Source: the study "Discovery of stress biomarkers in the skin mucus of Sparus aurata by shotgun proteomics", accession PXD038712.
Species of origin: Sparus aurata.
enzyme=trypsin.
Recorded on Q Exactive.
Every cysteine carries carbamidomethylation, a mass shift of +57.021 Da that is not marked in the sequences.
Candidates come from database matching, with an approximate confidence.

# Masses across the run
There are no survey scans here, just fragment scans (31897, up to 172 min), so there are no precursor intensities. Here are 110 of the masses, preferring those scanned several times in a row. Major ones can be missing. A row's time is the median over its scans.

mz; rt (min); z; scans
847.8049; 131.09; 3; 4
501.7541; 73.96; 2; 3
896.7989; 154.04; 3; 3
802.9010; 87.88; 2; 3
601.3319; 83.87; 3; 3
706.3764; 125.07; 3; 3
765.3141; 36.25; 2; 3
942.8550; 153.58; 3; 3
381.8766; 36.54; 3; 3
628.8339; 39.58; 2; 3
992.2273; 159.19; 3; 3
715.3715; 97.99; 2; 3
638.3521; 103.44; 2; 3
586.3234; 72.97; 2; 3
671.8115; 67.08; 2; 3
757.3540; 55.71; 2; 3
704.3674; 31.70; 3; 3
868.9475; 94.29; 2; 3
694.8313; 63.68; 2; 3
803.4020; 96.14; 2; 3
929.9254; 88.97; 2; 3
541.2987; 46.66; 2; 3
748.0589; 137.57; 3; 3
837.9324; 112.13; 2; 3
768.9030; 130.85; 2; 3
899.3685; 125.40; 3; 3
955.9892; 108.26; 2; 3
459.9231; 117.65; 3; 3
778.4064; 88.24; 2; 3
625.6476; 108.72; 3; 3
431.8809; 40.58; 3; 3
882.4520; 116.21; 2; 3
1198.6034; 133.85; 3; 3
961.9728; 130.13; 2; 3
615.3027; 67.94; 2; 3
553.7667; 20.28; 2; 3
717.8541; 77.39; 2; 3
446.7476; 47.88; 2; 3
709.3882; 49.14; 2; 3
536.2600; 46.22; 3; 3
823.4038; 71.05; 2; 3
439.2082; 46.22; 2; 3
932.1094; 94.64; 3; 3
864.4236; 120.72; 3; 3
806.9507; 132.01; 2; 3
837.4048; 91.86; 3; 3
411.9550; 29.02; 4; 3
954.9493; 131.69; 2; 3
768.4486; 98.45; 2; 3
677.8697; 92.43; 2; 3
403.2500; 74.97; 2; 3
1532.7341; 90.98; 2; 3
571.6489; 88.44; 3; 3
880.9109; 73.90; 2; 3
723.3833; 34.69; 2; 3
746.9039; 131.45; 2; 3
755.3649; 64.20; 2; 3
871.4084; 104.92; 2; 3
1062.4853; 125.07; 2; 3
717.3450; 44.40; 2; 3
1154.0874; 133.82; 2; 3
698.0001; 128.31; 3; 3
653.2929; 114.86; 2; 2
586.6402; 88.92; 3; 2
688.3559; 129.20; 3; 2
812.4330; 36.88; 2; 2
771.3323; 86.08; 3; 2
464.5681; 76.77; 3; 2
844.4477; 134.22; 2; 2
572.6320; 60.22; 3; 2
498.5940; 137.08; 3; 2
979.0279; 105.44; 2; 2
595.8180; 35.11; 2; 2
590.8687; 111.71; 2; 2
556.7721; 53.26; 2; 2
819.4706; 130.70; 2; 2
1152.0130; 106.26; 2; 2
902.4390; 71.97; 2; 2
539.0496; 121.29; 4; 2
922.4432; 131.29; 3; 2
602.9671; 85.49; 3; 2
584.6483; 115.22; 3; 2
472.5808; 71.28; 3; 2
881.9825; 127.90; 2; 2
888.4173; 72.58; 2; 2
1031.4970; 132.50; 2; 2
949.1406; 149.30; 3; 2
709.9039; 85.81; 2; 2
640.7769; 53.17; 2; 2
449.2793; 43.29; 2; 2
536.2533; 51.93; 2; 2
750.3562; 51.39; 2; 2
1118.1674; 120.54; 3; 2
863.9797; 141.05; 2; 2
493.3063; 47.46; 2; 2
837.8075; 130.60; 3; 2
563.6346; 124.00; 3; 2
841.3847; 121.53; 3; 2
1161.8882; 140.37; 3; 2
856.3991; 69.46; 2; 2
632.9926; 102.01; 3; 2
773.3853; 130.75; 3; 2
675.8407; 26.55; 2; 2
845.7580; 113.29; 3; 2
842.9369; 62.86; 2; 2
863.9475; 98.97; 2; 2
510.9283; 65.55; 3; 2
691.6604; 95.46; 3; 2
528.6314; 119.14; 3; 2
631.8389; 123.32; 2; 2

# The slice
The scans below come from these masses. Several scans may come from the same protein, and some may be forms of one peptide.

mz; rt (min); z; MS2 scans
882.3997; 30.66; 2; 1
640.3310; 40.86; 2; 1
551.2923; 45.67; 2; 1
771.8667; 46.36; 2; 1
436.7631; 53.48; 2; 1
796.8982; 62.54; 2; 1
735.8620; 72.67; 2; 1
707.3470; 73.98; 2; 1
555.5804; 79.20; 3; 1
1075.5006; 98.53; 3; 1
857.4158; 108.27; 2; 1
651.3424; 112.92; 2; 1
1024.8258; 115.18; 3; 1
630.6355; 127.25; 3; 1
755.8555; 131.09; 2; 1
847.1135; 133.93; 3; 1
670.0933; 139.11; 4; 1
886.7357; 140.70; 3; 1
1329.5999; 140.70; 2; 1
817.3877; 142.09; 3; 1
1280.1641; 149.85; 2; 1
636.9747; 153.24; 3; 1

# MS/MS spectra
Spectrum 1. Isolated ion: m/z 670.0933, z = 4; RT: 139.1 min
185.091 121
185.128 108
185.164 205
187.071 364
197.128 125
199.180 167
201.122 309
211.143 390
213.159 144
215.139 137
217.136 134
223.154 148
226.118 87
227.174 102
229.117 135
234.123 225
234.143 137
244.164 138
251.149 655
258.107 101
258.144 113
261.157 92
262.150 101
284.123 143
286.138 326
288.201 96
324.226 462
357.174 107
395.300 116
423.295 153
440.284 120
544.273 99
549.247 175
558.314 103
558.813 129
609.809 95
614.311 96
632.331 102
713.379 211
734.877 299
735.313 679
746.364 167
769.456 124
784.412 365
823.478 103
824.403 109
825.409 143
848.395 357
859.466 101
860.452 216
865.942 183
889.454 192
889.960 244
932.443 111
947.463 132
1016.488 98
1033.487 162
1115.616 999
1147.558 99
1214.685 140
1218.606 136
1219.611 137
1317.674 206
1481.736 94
What each peak is: 234.143 y2 +SK; 549.247 y5 +GEE; 735.313 y7 +GE; 848.395 y8 +L; 947.463 y9 +V; 251.149 b2 +LH; 734.877 b14++; 784.412 b15++ +V; 865.942 b16++ +Y; 223.154 a2; 357.174 IGAD internal
Hits: {"LHPGLNTLHIGADEVYVLGEGEESK": "very likely, 90%"}

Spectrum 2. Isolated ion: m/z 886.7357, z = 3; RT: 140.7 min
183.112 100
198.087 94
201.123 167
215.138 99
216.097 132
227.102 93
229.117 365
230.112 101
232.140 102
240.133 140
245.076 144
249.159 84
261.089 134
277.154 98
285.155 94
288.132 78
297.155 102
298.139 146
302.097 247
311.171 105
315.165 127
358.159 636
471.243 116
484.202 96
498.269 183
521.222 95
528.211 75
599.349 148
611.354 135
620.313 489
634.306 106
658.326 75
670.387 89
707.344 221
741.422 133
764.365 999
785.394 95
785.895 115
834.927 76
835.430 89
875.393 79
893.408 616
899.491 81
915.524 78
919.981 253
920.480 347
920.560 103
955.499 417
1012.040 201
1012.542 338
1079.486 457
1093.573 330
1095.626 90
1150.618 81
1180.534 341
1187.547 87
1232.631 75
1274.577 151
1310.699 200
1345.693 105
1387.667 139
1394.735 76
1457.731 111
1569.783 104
What each peak is: 232.140 y2 +GR; 620.313 y5 +PYQ; 707.344 y6 +S; 764.365 y7 +G; 893.408 y8 +E; 1079.486 y9 +W; 1180.534 y10 +T; 261.089 b2 +ME; 658.326 b6; 875.393 y8-H2O; 528.211 b5-NH3; 285.155 LGN internal; 298.139 PEA internal
Hits: {"MELGNLYSPEACLTWEGSPYQGR": "very likely, 90%"}
Probably co-isolated: LDEIYIAGLVSHSDLDDRAIEALK (3+), giving 229.117 b2; 358.159 b3; 471.243 b4; 634.306 b5; 915.524 y8; 1345.693 y12; 1569.783 y14

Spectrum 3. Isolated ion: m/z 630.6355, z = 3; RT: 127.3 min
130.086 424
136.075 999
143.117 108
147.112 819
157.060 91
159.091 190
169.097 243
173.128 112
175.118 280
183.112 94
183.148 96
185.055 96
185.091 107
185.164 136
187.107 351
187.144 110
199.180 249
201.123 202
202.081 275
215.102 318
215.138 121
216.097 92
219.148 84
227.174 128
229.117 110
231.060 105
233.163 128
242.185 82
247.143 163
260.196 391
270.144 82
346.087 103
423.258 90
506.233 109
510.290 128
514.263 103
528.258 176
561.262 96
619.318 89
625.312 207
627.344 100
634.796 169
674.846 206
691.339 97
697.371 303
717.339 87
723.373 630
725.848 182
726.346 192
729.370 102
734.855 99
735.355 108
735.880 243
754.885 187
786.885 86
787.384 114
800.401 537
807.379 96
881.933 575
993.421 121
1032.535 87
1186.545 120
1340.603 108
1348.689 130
What each peak is: 147.112 y1 +K; 260.196 y2 +L; 1348.689 y11; 674.846 y11++; 723.373 y12++ +P; 215.102 b2 +VD; 130.086 y1-NH3; 242.185 y2-H2O; 1032.535 y8-NH3; 187.107 a2; 346.087 DDD internal
Hits: {"VDDDPPMAFHQVFMLK": "very likely, 90%"}

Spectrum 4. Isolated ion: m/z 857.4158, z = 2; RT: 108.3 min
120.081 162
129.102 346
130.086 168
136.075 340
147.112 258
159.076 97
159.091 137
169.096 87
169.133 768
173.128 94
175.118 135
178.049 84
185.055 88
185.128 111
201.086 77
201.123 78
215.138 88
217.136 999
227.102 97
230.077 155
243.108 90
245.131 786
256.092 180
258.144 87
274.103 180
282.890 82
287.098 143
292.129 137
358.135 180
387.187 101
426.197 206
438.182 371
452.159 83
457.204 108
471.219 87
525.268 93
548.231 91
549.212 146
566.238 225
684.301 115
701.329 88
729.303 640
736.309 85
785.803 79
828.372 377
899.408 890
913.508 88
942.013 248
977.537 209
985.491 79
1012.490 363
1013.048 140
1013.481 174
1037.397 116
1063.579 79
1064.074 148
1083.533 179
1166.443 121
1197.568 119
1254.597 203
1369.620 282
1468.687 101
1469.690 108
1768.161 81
What each peak is: none
Hits: unassigned

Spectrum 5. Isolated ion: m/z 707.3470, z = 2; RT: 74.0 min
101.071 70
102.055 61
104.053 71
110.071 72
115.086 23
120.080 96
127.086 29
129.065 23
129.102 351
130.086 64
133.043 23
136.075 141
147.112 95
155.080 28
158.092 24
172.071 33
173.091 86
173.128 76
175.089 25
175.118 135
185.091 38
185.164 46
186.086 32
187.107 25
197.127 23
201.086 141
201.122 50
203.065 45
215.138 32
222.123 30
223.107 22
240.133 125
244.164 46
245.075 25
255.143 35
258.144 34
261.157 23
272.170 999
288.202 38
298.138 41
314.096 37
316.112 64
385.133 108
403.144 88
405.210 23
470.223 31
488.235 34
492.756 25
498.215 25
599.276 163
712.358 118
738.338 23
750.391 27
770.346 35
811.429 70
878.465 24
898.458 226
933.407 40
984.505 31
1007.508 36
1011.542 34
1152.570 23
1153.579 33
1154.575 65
What each peak is: 175.118 y1 +R; 272.170 y2 +P; 599.276 y5 +PDD; 712.358 y6 +L; 811.429 y7 +V; 898.458 y8 +S; 1011.542 y9 +I; 201.086 b2 +AE; 316.112 b3 +D; 403.144 b4 +S; 158.092 y1-NH3; 255.143 y2-NH3; 385.133 b4-H2O; 498.215 b5-H2O; 173.091 a2; 173.128 SI-CO internal; 187.107 SV internal; 201.122 SI internal; 203.065 DS internal; 245.075 ED internal; 102.055 E immonium
Hits: {"AEDSISVLPDDPR": "near certain, 99%"}

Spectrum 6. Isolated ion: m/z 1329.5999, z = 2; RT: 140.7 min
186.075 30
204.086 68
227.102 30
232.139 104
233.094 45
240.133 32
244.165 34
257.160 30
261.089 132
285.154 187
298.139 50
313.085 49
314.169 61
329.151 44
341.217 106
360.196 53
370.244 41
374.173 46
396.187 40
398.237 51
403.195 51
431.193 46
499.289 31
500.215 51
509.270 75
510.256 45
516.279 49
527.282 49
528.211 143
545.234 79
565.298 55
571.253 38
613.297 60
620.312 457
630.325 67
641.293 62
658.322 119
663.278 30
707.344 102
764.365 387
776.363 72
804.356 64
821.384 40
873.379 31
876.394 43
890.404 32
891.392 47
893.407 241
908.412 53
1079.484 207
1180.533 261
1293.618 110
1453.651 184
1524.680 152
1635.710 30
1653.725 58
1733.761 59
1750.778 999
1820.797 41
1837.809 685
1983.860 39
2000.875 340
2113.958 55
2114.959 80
Same neutral mass as scan 2, at another charge and at about the same time. Recurring here: scan 2's b6, y2, y5, y6, y7, y8, y9 and y10.
What each peak is: 232.139 y2 +GR; 360.196 y3 +Q; 620.312 y5 +PY; 707.344 y6 +S; 764.365 y7 +G; 893.407 y8 +E; 1079.484 y9 +W; 1180.533 y10 +T; 1293.618 y11 +L; 1453.651 y12 +C; 1524.680 y13 +A; 1653.725 y14 +E; 1750.778 y15 +P; 1837.809 y16 +S; 2000.875 y17 +Y; 2113.958 y18 +L; 261.089 b2 +ME; 374.173 b3 +L; 431.193 b4 +G; 545.234 b5 +N; 658.322 b6 +L; 821.384 b7 +Y; 908.412 b8 +S; 1635.710 y14-H2O; 1733.761 y15-NH3; 1820.797 y16-NH3; 1983.860 y17-NH3; 528.211 b5-NH3; 641.293 b6-NH3; 804.356 b7-NH3; 890.404 b8-H2O; 891.392 b8-NH3; 233.094 a2; 630.325 a6; 227.102 PE internal; 285.154 LGN internal; 298.139 PEA internal; 398.237 LGNL internal; 571.253 PEACL internal; 2114.959 y18 isotope
Hits: {"MELGNLYSPEACLTWEGSPYQGR": "near certain, 99%"}

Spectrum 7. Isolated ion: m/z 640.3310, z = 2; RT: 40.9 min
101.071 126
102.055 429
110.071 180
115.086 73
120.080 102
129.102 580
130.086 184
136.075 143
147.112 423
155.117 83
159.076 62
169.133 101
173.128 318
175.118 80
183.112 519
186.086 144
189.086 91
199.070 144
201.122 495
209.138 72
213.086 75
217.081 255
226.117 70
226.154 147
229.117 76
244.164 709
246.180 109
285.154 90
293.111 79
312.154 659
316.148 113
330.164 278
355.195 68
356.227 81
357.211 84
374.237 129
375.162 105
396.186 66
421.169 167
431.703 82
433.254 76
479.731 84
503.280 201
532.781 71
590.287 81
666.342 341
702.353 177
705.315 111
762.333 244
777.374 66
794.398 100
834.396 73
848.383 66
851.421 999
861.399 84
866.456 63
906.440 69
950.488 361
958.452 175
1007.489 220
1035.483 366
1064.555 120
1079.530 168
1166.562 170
What each peak is: 147.112 y1 +K; 246.180 y2 +V; 374.237 y3 +Q; 503.280 y4 +E; 666.342 y5 +Y; 794.398 y6 +Q; 851.421 y7 +G; 950.488 y8 +V; 1079.530 y9 +E; 1166.562 y10 +S; 201.122 b2 +LS; 330.164 b3 +E; 777.374 b7; 129.102 y1-H2O; 130.086 y1-NH3; 356.227 y3-H2O; 357.211 y3-NH3; 834.396 y7-NH3; 183.112 b2-H2O; 312.154 b3-H2O; 173.128 a2; 186.086 GQ internal; 189.086 SE-CO internal; 199.070 SE-H2O internal; 217.081 SE internal; 229.117 EV internal; 285.154 VGQ internal; 293.111 YE internal; 316.148 SEV internal; 421.169 QYE internal; 101.071 Q immonium; 102.055 E immonium; 136.075 Y immonium
Hits: {"LSEVGQYEQVK": "near certain, 99%"}

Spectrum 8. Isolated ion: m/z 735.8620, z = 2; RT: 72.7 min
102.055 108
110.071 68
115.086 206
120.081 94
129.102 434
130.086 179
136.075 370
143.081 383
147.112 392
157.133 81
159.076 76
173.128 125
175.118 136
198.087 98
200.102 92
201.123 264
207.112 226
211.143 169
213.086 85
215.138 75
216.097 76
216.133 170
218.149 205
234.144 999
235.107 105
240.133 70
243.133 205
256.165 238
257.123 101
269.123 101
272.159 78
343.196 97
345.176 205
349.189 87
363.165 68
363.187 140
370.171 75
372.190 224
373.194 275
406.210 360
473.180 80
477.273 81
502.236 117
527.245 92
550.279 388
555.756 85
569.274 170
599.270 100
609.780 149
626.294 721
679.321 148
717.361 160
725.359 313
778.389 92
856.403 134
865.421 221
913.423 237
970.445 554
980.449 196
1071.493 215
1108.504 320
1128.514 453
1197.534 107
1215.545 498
What each peak is: 147.112 y1 +K; 218.149 y2 +A; 349.189 y3 +M; 406.210 y4 +G; 569.274 y5 +Y; 626.294 y6 +G; 725.359 y7 +V; 856.403 y8 +M; 913.423 y9 +G; 970.445 y10 +G; 1071.493 y11 +T; 1128.514 y12 +G; 1215.545 y13 +S; 143.081 b2 +AA; 256.165 b3 +L; 343.196 b4 +S; 129.102 y1-H2O; 130.086 y1-NH3; 201.123 y2-NH3; 527.245 y11-H2O++; 555.756 y12-H2O++; 1197.534 y13-H2O; 599.270 y13-H2O++; 115.086 a2; 159.076 GT internal; 198.087 GTG-H2O internal; 216.097 GTG internal; 272.159 ALS internal; 136.075 Y immonium
Hits: {"AALSGTGGMVGYGMAK": "very likely, 90%"}

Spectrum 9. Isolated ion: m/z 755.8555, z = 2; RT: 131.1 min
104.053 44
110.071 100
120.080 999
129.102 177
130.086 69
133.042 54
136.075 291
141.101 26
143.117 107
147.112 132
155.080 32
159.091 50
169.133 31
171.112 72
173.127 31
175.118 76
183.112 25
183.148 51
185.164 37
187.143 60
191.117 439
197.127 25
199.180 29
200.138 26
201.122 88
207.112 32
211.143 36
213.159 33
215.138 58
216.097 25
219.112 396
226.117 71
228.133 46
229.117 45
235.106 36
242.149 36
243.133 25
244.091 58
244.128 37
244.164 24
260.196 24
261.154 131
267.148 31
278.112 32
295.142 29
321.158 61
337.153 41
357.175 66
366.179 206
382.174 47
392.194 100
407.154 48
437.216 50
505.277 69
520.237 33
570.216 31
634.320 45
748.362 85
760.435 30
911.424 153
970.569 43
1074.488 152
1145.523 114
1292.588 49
What each peak is: 147.112 y1 +K; 261.154 y2 +N; 392.194 y3 +M; 505.277 y4 +L; 634.320 y5 +E; 748.362 y6 +N; 911.424 y7 +Y; 1074.488 y8 +Y; 1145.523 y9 +A; 1292.588 y10 +F; 219.112 b2 +AF; 366.179 b3 +F; 437.216 b4 +A; 129.102 y1-H2O; 130.086 y1-NH3; 244.128 y2-NH3; 191.117 a2; 207.112 AY-CO internal; 215.138 EL-CO internal; 216.097 NE-CO internal; 235.106 AY internal; 243.133 EL internal; 244.091 NE internal; 267.148 FF-CO internal; 278.112 YN internal; 295.142 FF internal; 357.175 NEL internal; 382.174 FAY internal; 407.154 YNE internal; 520.237 YNEL internal; 570.216 YYNE internal; 104.053 M immonium; 120.080 F immonium; 136.075 Y immonium
Hits: {"AFFAYYNELMNK": "near certain, 99%"}

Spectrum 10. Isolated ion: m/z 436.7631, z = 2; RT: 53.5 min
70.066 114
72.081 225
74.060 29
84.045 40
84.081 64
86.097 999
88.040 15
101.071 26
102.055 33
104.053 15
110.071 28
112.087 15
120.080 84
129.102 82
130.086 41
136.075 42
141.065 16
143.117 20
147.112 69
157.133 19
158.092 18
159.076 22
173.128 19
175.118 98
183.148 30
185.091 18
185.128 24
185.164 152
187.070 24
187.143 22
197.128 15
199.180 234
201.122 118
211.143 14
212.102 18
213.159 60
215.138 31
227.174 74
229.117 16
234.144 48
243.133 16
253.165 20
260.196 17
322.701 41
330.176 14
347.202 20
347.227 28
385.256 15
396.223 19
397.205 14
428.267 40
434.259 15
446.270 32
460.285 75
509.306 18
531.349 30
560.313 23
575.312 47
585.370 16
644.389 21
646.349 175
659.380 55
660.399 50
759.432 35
What each peak is: 175.118 y1 +R; 347.202 y3 +TA; 460.285 y4 +I; 575.312 y5 +D; 646.349 y6 +A; 759.432 y7 +L; 227.174 b2 +LL; 158.092 y1-NH3; 330.176 y3-NH3; 199.180 a2; 157.133 LA-CO internal; 159.076 AD-CO internal; 185.128 LA internal; 187.070 AD internal; 187.143 IT-CO internal; 197.128 IT-H2O internal; 201.122 DI-CO internal; 215.138 IT internal; 229.117 DI internal; 74.060 T immonium; 86.097 L/I immonium; 88.040 D immonium; 112.087 R-NH3 immonium
Hits: {"LLADITAR": "near certain, 99%"}

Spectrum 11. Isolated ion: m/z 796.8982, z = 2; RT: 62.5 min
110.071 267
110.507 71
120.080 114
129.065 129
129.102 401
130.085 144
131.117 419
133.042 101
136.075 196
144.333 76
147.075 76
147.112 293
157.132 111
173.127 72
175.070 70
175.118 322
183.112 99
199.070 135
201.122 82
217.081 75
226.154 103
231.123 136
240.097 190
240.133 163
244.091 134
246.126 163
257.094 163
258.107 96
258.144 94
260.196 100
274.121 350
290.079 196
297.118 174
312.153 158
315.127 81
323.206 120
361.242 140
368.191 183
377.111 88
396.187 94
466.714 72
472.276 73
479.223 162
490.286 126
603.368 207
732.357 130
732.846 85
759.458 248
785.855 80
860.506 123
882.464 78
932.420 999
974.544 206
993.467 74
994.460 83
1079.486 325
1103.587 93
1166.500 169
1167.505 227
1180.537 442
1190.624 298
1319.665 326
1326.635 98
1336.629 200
What each peak is: 147.112 y1 +K; 260.196 y2 +I; 361.242 y3 +T; 490.286 y4 +E; 603.368 y5 +I; 759.458 y7 +GV; 860.506 y8 +T; 974.544 y9 +N; 1103.587 y10 +E; 1190.624 y11 +S; 1319.665 y12 +E; 274.121 b2 +LC; 129.102 y1-H2O; 130.085 y1-NH3; 472.276 y4-H2O; 246.126 a2; 240.133 TGV-H2O internal; 258.144 TGV internal; 377.111 CES internal; 133.042 C(cam) immonium
Hits: {"LCESENTGVIETIK": "near certain, 99%"}

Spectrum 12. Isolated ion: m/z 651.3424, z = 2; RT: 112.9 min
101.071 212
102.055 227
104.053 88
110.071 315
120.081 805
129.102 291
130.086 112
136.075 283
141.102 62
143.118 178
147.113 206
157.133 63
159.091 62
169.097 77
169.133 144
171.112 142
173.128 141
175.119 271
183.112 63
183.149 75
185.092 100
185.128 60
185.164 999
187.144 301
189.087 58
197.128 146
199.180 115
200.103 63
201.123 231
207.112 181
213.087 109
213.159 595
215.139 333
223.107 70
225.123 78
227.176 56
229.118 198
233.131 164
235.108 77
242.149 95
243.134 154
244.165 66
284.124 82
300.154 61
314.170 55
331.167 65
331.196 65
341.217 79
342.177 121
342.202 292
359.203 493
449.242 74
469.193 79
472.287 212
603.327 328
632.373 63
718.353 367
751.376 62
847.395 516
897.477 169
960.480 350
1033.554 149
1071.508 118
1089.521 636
What each peak is: 175.119 y1 +R; 359.203 y3 +PS; 472.287 y4 +L; 603.327 y5 +M; 718.353 y6 +D; 847.395 y7 +E; 960.480 y8 +L; 1089.521 y9 +E; 213.159 b2 +LV; 342.202 b3 +E; 342.177 y3-NH3; 1071.508 y9-H2O; 185.164 a2; 185.092 PS internal; 201.123 VE-CO internal; 215.139 EL-CO internal; 225.123 EL-H2O internal; 229.118 VE internal; 243.134 EL internal; 102.055 E immonium; 104.053 M immonium
Hits: {"LVELEDMLPSR": "near certain, 99%"}

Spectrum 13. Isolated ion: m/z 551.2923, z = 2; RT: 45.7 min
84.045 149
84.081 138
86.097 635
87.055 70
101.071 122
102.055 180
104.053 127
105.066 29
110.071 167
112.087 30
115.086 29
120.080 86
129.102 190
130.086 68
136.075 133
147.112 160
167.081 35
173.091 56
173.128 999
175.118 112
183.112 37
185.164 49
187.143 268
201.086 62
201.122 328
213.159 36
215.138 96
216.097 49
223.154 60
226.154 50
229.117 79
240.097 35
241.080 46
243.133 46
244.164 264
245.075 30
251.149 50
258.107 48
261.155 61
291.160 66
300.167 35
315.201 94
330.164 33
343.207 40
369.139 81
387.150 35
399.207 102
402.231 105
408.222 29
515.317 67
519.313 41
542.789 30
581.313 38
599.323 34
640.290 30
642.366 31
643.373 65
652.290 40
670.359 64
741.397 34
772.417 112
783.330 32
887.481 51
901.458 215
What each peak is: 147.112 y1 +K; 244.164 y2 +P; 315.201 y3 +A; 402.231 y4 +S; 515.317 y5 +L; 643.373 y6 +Q; 772.417 y7 +E; 901.458 y8 +E; 201.122 b2 +SL; 330.164 b3 +E; 129.102 y1-H2O; 130.086 y1-NH3; 226.154 y2-H2O; 183.112 b2-H2O; 173.128 a2; 215.138 LE-CO internal; 240.097 EQ-H2O internal; 243.133 LE internal; 258.107 EQ internal; 369.139 EEQ-H2O internal; 387.150 EEQ internal; 84.045 E-H2O immonium; 84.081 K-NH3 immonium; 86.097 L/I immonium; 101.071 Q immonium; 102.055 E immonium
Hits: {"SLEEQLSAPK": "near certain, 99%"}

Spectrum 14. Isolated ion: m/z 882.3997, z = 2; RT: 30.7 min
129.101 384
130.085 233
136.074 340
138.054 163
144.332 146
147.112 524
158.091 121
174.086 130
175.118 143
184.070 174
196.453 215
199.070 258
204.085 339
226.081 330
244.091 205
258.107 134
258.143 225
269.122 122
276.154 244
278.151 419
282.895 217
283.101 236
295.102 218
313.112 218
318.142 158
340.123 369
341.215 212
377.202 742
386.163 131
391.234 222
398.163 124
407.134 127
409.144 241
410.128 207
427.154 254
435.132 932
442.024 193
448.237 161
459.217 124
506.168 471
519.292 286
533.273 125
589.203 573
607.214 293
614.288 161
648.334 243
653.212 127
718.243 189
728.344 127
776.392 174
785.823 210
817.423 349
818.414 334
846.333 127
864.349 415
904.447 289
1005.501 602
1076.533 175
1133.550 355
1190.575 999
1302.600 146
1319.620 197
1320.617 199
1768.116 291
What each peak is: 147.112 y1 +K; 278.151 y2 +M; 391.234 y3 +L; 519.292 y4 +Q; 648.334 y5 +E; 776.392 y6 +Q; 904.447 y7 +Q; 1005.501 y8 +T; 1076.533 y9 +A; 1133.550 y10 +G; 1190.575 y11 +G; 1319.620 y12 +E; 244.091 b2 +EN; 129.101 y1-H2O; 130.085 y1-NH3; 1302.600 y12-NH3; 226.081 b2-H2O; 283.101 b3-H2O; 340.123 b4-H2O; 427.154 b5-H2O; 386.163 QQE internal; 1320.617 y12 isotope
Hits: {"ENGGSEGGATQQEQLMK": "near certain, 99%"}

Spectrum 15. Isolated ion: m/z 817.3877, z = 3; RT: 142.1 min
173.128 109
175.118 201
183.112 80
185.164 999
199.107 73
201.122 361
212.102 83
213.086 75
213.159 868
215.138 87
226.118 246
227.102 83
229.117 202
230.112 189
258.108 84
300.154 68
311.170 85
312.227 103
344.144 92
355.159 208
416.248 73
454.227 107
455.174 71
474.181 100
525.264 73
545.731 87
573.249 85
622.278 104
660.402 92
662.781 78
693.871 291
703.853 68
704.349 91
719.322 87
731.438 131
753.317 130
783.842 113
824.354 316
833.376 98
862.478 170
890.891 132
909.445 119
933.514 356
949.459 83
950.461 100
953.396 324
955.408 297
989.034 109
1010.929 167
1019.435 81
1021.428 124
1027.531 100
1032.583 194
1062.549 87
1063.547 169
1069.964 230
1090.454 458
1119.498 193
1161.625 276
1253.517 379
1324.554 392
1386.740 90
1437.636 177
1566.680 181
What each peak is: 175.118 y1 +R; 622.278 y5; 753.317 y6 +M; 824.354 y7 +A; 953.396 y8 +E; 1090.454 y9 +H; 545.731 y9++; 1253.517 y10 +Y; 1324.554 y11 +A; 662.781 y11++; 1437.636 y12 +L; 719.322 y12++; 1566.680 y13 +E; 783.842 y13++; 833.376 y14++ +V; 890.891 y15++ +D; 955.408 y16++ +E; 1019.435 y17++ +Q; 1069.964 y18++ +T; 1119.498 y19++ +V; 213.159 b2 +LV; 312.227 b3 +V; 1010.929 y17-NH3++; 185.164 a2; 173.128 VT-CO internal; 183.112 VT-H2O internal; 201.122 VT internal; 212.102 TQ-H2O internal; 229.117 VE internal; 230.112 TQ internal; 258.108 QE internal; 344.144 EDV internal; 474.181 TQED internal
Hits: {"LVVTQEDVELAYHEAMMNMAR": "near certain, 99%"}

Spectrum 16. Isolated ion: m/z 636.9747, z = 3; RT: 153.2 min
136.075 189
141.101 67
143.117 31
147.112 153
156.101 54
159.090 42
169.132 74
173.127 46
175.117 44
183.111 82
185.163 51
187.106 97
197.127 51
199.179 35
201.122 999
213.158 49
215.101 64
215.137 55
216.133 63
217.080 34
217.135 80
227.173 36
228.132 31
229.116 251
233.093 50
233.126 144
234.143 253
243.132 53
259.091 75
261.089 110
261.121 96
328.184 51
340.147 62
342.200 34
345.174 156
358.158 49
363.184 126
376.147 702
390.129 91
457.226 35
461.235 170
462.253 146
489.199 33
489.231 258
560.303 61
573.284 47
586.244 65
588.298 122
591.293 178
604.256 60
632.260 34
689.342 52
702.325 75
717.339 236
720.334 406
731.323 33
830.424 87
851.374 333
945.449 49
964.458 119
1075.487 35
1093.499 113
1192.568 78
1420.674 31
What each peak is: 147.112 y1 +K; 234.143 y2 +S; 363.184 y3 +E; 462.253 y4 +V; 591.293 y5 +E; 720.334 y6 +E; 851.374 y7 +M; 964.458 y8 +L; 1093.499 y9 +E; 1192.568 y10 +V; 1420.674 y12 +DI; 229.116 b2 +DL; 489.231 b4 +PY; 604.256 b5 +D; 717.339 b6 +I; 945.449 b8 +VE; 216.133 y2-H2O; 345.174 y3-H2O; 573.284 y5-H2O; 702.325 y6-H2O; 1075.487 y9-H2O; 586.244 b5-H2O; 201.122 a2; 461.235 a4; 689.342 a6; 185.163 IV-CO internal; 213.158 IV internal; 215.137 EL-CO internal; 217.080 ES internal; 233.093 ME-CO internal; 233.126 PY-CO internal; 243.132 EL internal; 259.091 EE internal; 261.089 ME internal; 261.121 PY internal; 328.184 DIV internal; 340.147 EEV-H2O internal; 342.200 IVE internal; 358.158 EEV internal; 376.147 PYD internal; 390.129 MEE internal; 457.226 DIVE internal; 489.199 MEEV internal; 588.298 PYDIV internal; 136.075 Y immonium
Hits: {"DLPYDIVELMEEVESK": "near certain, 99%"}

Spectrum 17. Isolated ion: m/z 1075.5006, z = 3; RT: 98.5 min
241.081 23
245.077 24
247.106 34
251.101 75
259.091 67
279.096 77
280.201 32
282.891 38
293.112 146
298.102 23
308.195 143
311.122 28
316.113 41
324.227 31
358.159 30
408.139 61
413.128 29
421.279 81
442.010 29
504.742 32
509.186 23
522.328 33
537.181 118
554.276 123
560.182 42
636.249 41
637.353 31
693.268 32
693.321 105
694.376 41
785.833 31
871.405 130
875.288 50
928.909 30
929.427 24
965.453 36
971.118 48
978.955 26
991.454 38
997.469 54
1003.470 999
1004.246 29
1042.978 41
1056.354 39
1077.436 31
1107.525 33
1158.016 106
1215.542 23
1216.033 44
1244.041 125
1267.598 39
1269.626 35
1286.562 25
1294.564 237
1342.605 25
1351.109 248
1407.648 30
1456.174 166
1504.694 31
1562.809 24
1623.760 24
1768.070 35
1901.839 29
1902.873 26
What each peak is: 504.742 y10++; 554.276 y11++ +V; 693.321 y13++ +YD; 871.405 y16++ +LQD; 928.909 y17++ +D; 1042.978 y19++ +EV; 1158.016 y21++ +TE; 1244.041 y23++ +GD; 1294.564 y24++ +T; 1351.109 y25++ +I; 1407.648 y26++ +I; 1456.174 y27++ +P; 971.118 y27+++; 1504.694 y28++ +P; 1003.470 y28+++; 637.353 b6; 991.454 y10-NH3; 1342.605 y25-NH3++; 308.195 PPI internal; 324.227 PII internal; 358.159 EEV internal; 421.279 PPII internal; 522.328 PPIIT internal
Hits: {"SEPPIITGDTEEVDLQDYDVSQSSSSGGRR": "very likely, 90%"}

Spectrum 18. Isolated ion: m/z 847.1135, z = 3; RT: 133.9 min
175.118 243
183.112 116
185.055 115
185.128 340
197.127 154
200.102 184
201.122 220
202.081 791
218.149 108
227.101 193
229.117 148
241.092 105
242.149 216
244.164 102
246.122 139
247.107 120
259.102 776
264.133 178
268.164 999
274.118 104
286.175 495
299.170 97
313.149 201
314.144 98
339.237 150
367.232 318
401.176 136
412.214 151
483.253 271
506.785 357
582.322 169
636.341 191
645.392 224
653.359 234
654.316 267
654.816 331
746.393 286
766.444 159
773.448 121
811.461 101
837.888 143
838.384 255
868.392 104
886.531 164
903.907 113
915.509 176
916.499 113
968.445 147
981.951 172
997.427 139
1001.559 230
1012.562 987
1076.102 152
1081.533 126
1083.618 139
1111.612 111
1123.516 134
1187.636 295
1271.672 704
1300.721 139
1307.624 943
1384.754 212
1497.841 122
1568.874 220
What each peak is: 746.393 y6; 1271.672 y11; 636.341 y11++; 1384.754 y12 +L; 1497.841 y13 +I; 1568.874 y14 +A; 202.081 b2 +NS; 259.102 b3 +G; 185.055 b2-NH3; 241.092 b3-H2O; 242.149 AVA internal; 299.170 GAVA internal; 313.149 PSGA internal; 412.214 PSGAV internal; 483.253 PSGAVA internal
Hits: {"NSGMPSGAVAVAILPVTLDTPMNRK": "very likely, 90%"}

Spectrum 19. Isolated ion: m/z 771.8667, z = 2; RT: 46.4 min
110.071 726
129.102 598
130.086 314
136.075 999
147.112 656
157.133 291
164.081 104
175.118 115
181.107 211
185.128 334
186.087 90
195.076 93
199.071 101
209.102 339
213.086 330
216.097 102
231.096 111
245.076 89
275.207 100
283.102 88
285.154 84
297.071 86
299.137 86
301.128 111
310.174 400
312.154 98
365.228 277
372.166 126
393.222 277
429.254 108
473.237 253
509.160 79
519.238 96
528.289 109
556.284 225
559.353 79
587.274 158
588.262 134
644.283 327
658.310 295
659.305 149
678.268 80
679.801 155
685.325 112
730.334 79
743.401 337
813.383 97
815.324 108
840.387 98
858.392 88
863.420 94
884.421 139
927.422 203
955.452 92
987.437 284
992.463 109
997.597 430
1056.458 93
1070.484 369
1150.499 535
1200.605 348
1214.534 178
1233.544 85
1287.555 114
What each peak is: 147.112 y1 +K; 310.174 y2 +Y; 473.237 y3 +Y; 588.262 y4 +D; 659.305 y5 +A; 730.334 y6 +A; 858.392 y7 +Q; 987.437 y8 +E; 1150.499 y9 +Y; 1287.555 y10 +H; 644.283 y10++; 679.801 y11++ +A; 185.128 b2 +AI; 393.222 b4 +AH; 556.284 b5 +Y; 685.325 b6 +E; 813.383 b7 +Q; 884.421 b8 +A; 955.452 b9 +A; 1070.484 b10 +D; 1233.544 b11 +Y; 129.102 y1-H2O; 130.086 y1-NH3; 840.387 y7-H2O; 157.133 a2; 365.228 a4; 528.289 a5; 181.107 AH-CO internal; 209.102 AH internal; 301.128 HY internal; 372.166 AHY internal; 110.071 H immonium; 136.075 Y immonium
Hits: {"AIAHYEQAADYYK": "near certain, 99%"}

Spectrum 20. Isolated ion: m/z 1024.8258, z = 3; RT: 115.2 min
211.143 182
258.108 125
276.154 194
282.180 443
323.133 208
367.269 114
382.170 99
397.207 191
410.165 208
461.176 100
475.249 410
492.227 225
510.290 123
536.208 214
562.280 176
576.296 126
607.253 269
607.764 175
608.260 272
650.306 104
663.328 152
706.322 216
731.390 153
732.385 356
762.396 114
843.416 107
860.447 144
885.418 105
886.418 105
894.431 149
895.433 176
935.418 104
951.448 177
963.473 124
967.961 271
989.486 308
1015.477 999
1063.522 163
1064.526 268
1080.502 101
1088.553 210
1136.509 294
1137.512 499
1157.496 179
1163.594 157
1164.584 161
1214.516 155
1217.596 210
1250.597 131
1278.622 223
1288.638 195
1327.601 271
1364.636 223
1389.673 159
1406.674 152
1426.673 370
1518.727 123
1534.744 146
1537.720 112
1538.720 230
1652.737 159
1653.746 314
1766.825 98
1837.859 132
What each peak is: 576.296 y5; 732.385 y7 +GV; 860.447 y8 +Q; 989.486 y9 +E; 1088.553 y10 +V; 1217.596 y11 +E; 1288.638 y12 +A; 1389.673 y13 +T; 1518.727 y14 +E; 1157.496 b10; 1214.516 b11 +G; 607.764 b11++; 1327.601 b12 +L; 1426.673 b13 +V; 843.416 y8-NH3; 1537.720 b14-NH3; 1766.825 b16-H2O; 1837.859 b17-H2O; 258.108 AEG internal
Hits: {"VAEEDERQAEGLVQETAEVEQGVQETAK": "very likely, 90%"}
Probably co-isolated: QPNSSGLNIGEMIVDTDEK (2+), giving 276.154 y2; 492.227 y4; 607.253 y5; 706.322 y6; 1136.509 y10

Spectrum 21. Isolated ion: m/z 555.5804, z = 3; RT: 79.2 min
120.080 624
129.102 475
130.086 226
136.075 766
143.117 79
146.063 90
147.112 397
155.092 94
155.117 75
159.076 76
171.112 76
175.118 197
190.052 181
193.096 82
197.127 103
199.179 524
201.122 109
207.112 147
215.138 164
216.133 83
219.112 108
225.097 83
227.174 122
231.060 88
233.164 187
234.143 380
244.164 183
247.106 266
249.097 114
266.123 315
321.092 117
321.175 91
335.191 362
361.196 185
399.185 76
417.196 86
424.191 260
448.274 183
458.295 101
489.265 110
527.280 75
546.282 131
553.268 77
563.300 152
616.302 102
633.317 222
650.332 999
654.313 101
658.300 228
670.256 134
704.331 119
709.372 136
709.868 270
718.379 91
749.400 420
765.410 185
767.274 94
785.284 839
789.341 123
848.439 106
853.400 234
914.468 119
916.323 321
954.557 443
What each peak is: 147.112 y1 +K; 234.143 y2 +S; 335.191 y3 +T; 448.274 y4 +I; 563.300 y5 +D; 650.332 y6 +S; 749.400 y7 +V; 266.123 b2 +HQ; 424.191 b4 +SA; 670.256 b6 +MD; 785.284 b7 +D; 916.323 b8 +M; 129.102 y1-H2O; 130.086 y1-NH3; 216.133 y2-H2O; 249.097 b2-NH3; 767.274 b7-H2O; 159.076 SA internal; 197.127 IT-H2O internal; 215.138 IT internal; 231.060 DD internal; 417.196 SDIT internal
Hits: {"HQSAMDDMVSDITSK": "near certain, 99%"}

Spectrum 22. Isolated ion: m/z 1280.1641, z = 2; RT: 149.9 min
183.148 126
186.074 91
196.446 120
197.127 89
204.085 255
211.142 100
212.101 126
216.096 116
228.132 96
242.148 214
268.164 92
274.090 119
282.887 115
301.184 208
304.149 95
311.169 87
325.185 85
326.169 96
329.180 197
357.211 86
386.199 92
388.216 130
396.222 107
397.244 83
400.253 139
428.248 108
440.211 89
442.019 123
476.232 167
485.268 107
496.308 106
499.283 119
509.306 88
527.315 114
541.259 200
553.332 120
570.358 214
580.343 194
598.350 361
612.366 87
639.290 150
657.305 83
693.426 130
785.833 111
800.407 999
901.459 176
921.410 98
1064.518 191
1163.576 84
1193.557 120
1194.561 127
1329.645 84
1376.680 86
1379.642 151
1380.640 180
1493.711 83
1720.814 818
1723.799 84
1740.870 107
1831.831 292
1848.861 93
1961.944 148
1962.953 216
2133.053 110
What each peak is: 476.232 y4; 800.407 y7 +PNL; 901.459 y8 +T; 1064.518 y9 +Y; 1193.557 y10 +E; 1379.642 y11 +W; 1720.814 y14 +PML; 1848.861 y15 +Q; 1961.944 y16 +I; 216.096 b3 +ASG; 329.180 b4 +L; 428.248 b5 +V; 485.268 b6 +G; 598.350 b7 +L; 1831.831 y15-NH3; 311.169 b4-H2O; 580.343 b7-H2O; 693.426 b8-H2O; 301.184 a4; 400.253 a5; 570.358 a7; 212.101 PN internal; 228.132 NL internal; 242.148 IQ internal; 325.185 PNL internal; 357.211 SGLV internal; 440.211 PNLD internal; 657.305 PMLWE internal; 1194.561 y10 isotope; 1380.640 y11 isotope; 1962.953 y16 isotope
Hits: {"ASGLVGLIQPMLWEYTPNLDVDK": "near certain, 99%"}

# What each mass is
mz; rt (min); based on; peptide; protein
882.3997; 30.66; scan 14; ENGGSEGGATQQEQLMK; LARP6
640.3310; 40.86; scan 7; LSEVGQYEQVK; CNOT1
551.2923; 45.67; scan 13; SLEEQLSAPK; CNOT1
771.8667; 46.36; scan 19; AIAHYEQAADYYK; NAPA
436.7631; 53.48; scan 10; LLADITAR; tprkb
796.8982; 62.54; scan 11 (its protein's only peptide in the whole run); LCESENTGVIETIK; TTC39C (rests on one peptide)
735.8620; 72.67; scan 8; AALSGTGGMVGYGMAK; QDPR
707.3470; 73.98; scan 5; AEDSISVLPDDPR; CHURC1
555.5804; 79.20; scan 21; HQSAMDDMVSDITSK; Receptor expression-enhancing protein (A0A671VCX6)
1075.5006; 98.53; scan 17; SEPPIITGDTEEVDLQDYDVSQSSSSGGRR; DNAJA2
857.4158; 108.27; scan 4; unassigned; -
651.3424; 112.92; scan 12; LVELEDMLPSR; DNAJA2
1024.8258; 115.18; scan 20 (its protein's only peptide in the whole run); VAEEDERQAEGLVQETAEVEQGVQETAK; NAD(P)H oxidoreductase RTN4IP1, mitochondrial (A0A671WCM4) (rests on one peptide)
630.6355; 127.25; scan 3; VDDDPPMAFHQVFMLK; NTF2-related export protein (A0A671U1T9)
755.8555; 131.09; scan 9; AFFAYYNELMNK; si:ch211-175m2.5
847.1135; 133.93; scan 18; NSGMPSGAVAVAILPVTLDTPMNRK; QDPR
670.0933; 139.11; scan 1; LHPGLNTLHIGADEVYVLGEGEESK; HEXD
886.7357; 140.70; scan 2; MELGNLYSPEACLTWEGSPYQGR; NTF2-related export protein (A0A671U1T9)
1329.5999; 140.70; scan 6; MELGNLYSPEACLTWEGSPYQGR; NTF2-related export protein (A0A671U1T9)
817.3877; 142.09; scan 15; LVVTQEDVELAYHEAMMNMAR; SEPHS1
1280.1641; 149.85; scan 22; ASGLVGLIQPMLWEYTPNLDVDK; HEXD
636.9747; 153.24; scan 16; DLPYDIVELMEEVESK; si:ch211-175m2.5

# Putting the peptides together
- Scans 1 and 22: 2 peptides of beta-N-acetylhexosaminidase (HEXD, A0A671XI02). These scans cover residues 145-169 and 220-242 of its 486 residues.
- Scans 2, 3 and 6: 2 peptides of NTF2-related export protein (LOC115578888, A0A671U1T9). These scans cover residues 29-51 and 93-108 of its 130 residues.
- Scans 7 and 13: 2 peptides of CCR4-NOT transcription complex, subunit 1 (CNOT1, A0A671VEX5). These scans cover residues 460-470 and 1276-1285 of its 2349 residues.
- Scans 8 and 18: 2 peptides of Dihydropteridine reductase (QDPR, A0A671W1N9). These scans cover residues 151-166 and 180-204 of its 255 residues.
- Scans 9 and 16: 2 peptides of Si:ch211-175m2.5 (si:ch211-175m2.5, A0A671VQT3). These scans cover residues 64-79 and 99-110 of its 252 residues.
- Scans 12 and 17: 2 peptides of DnaJ homolog subfamily A member 2 (DNAJA2, A0A671TQJ4). These scans cover residues 350-390 of its 413 residues.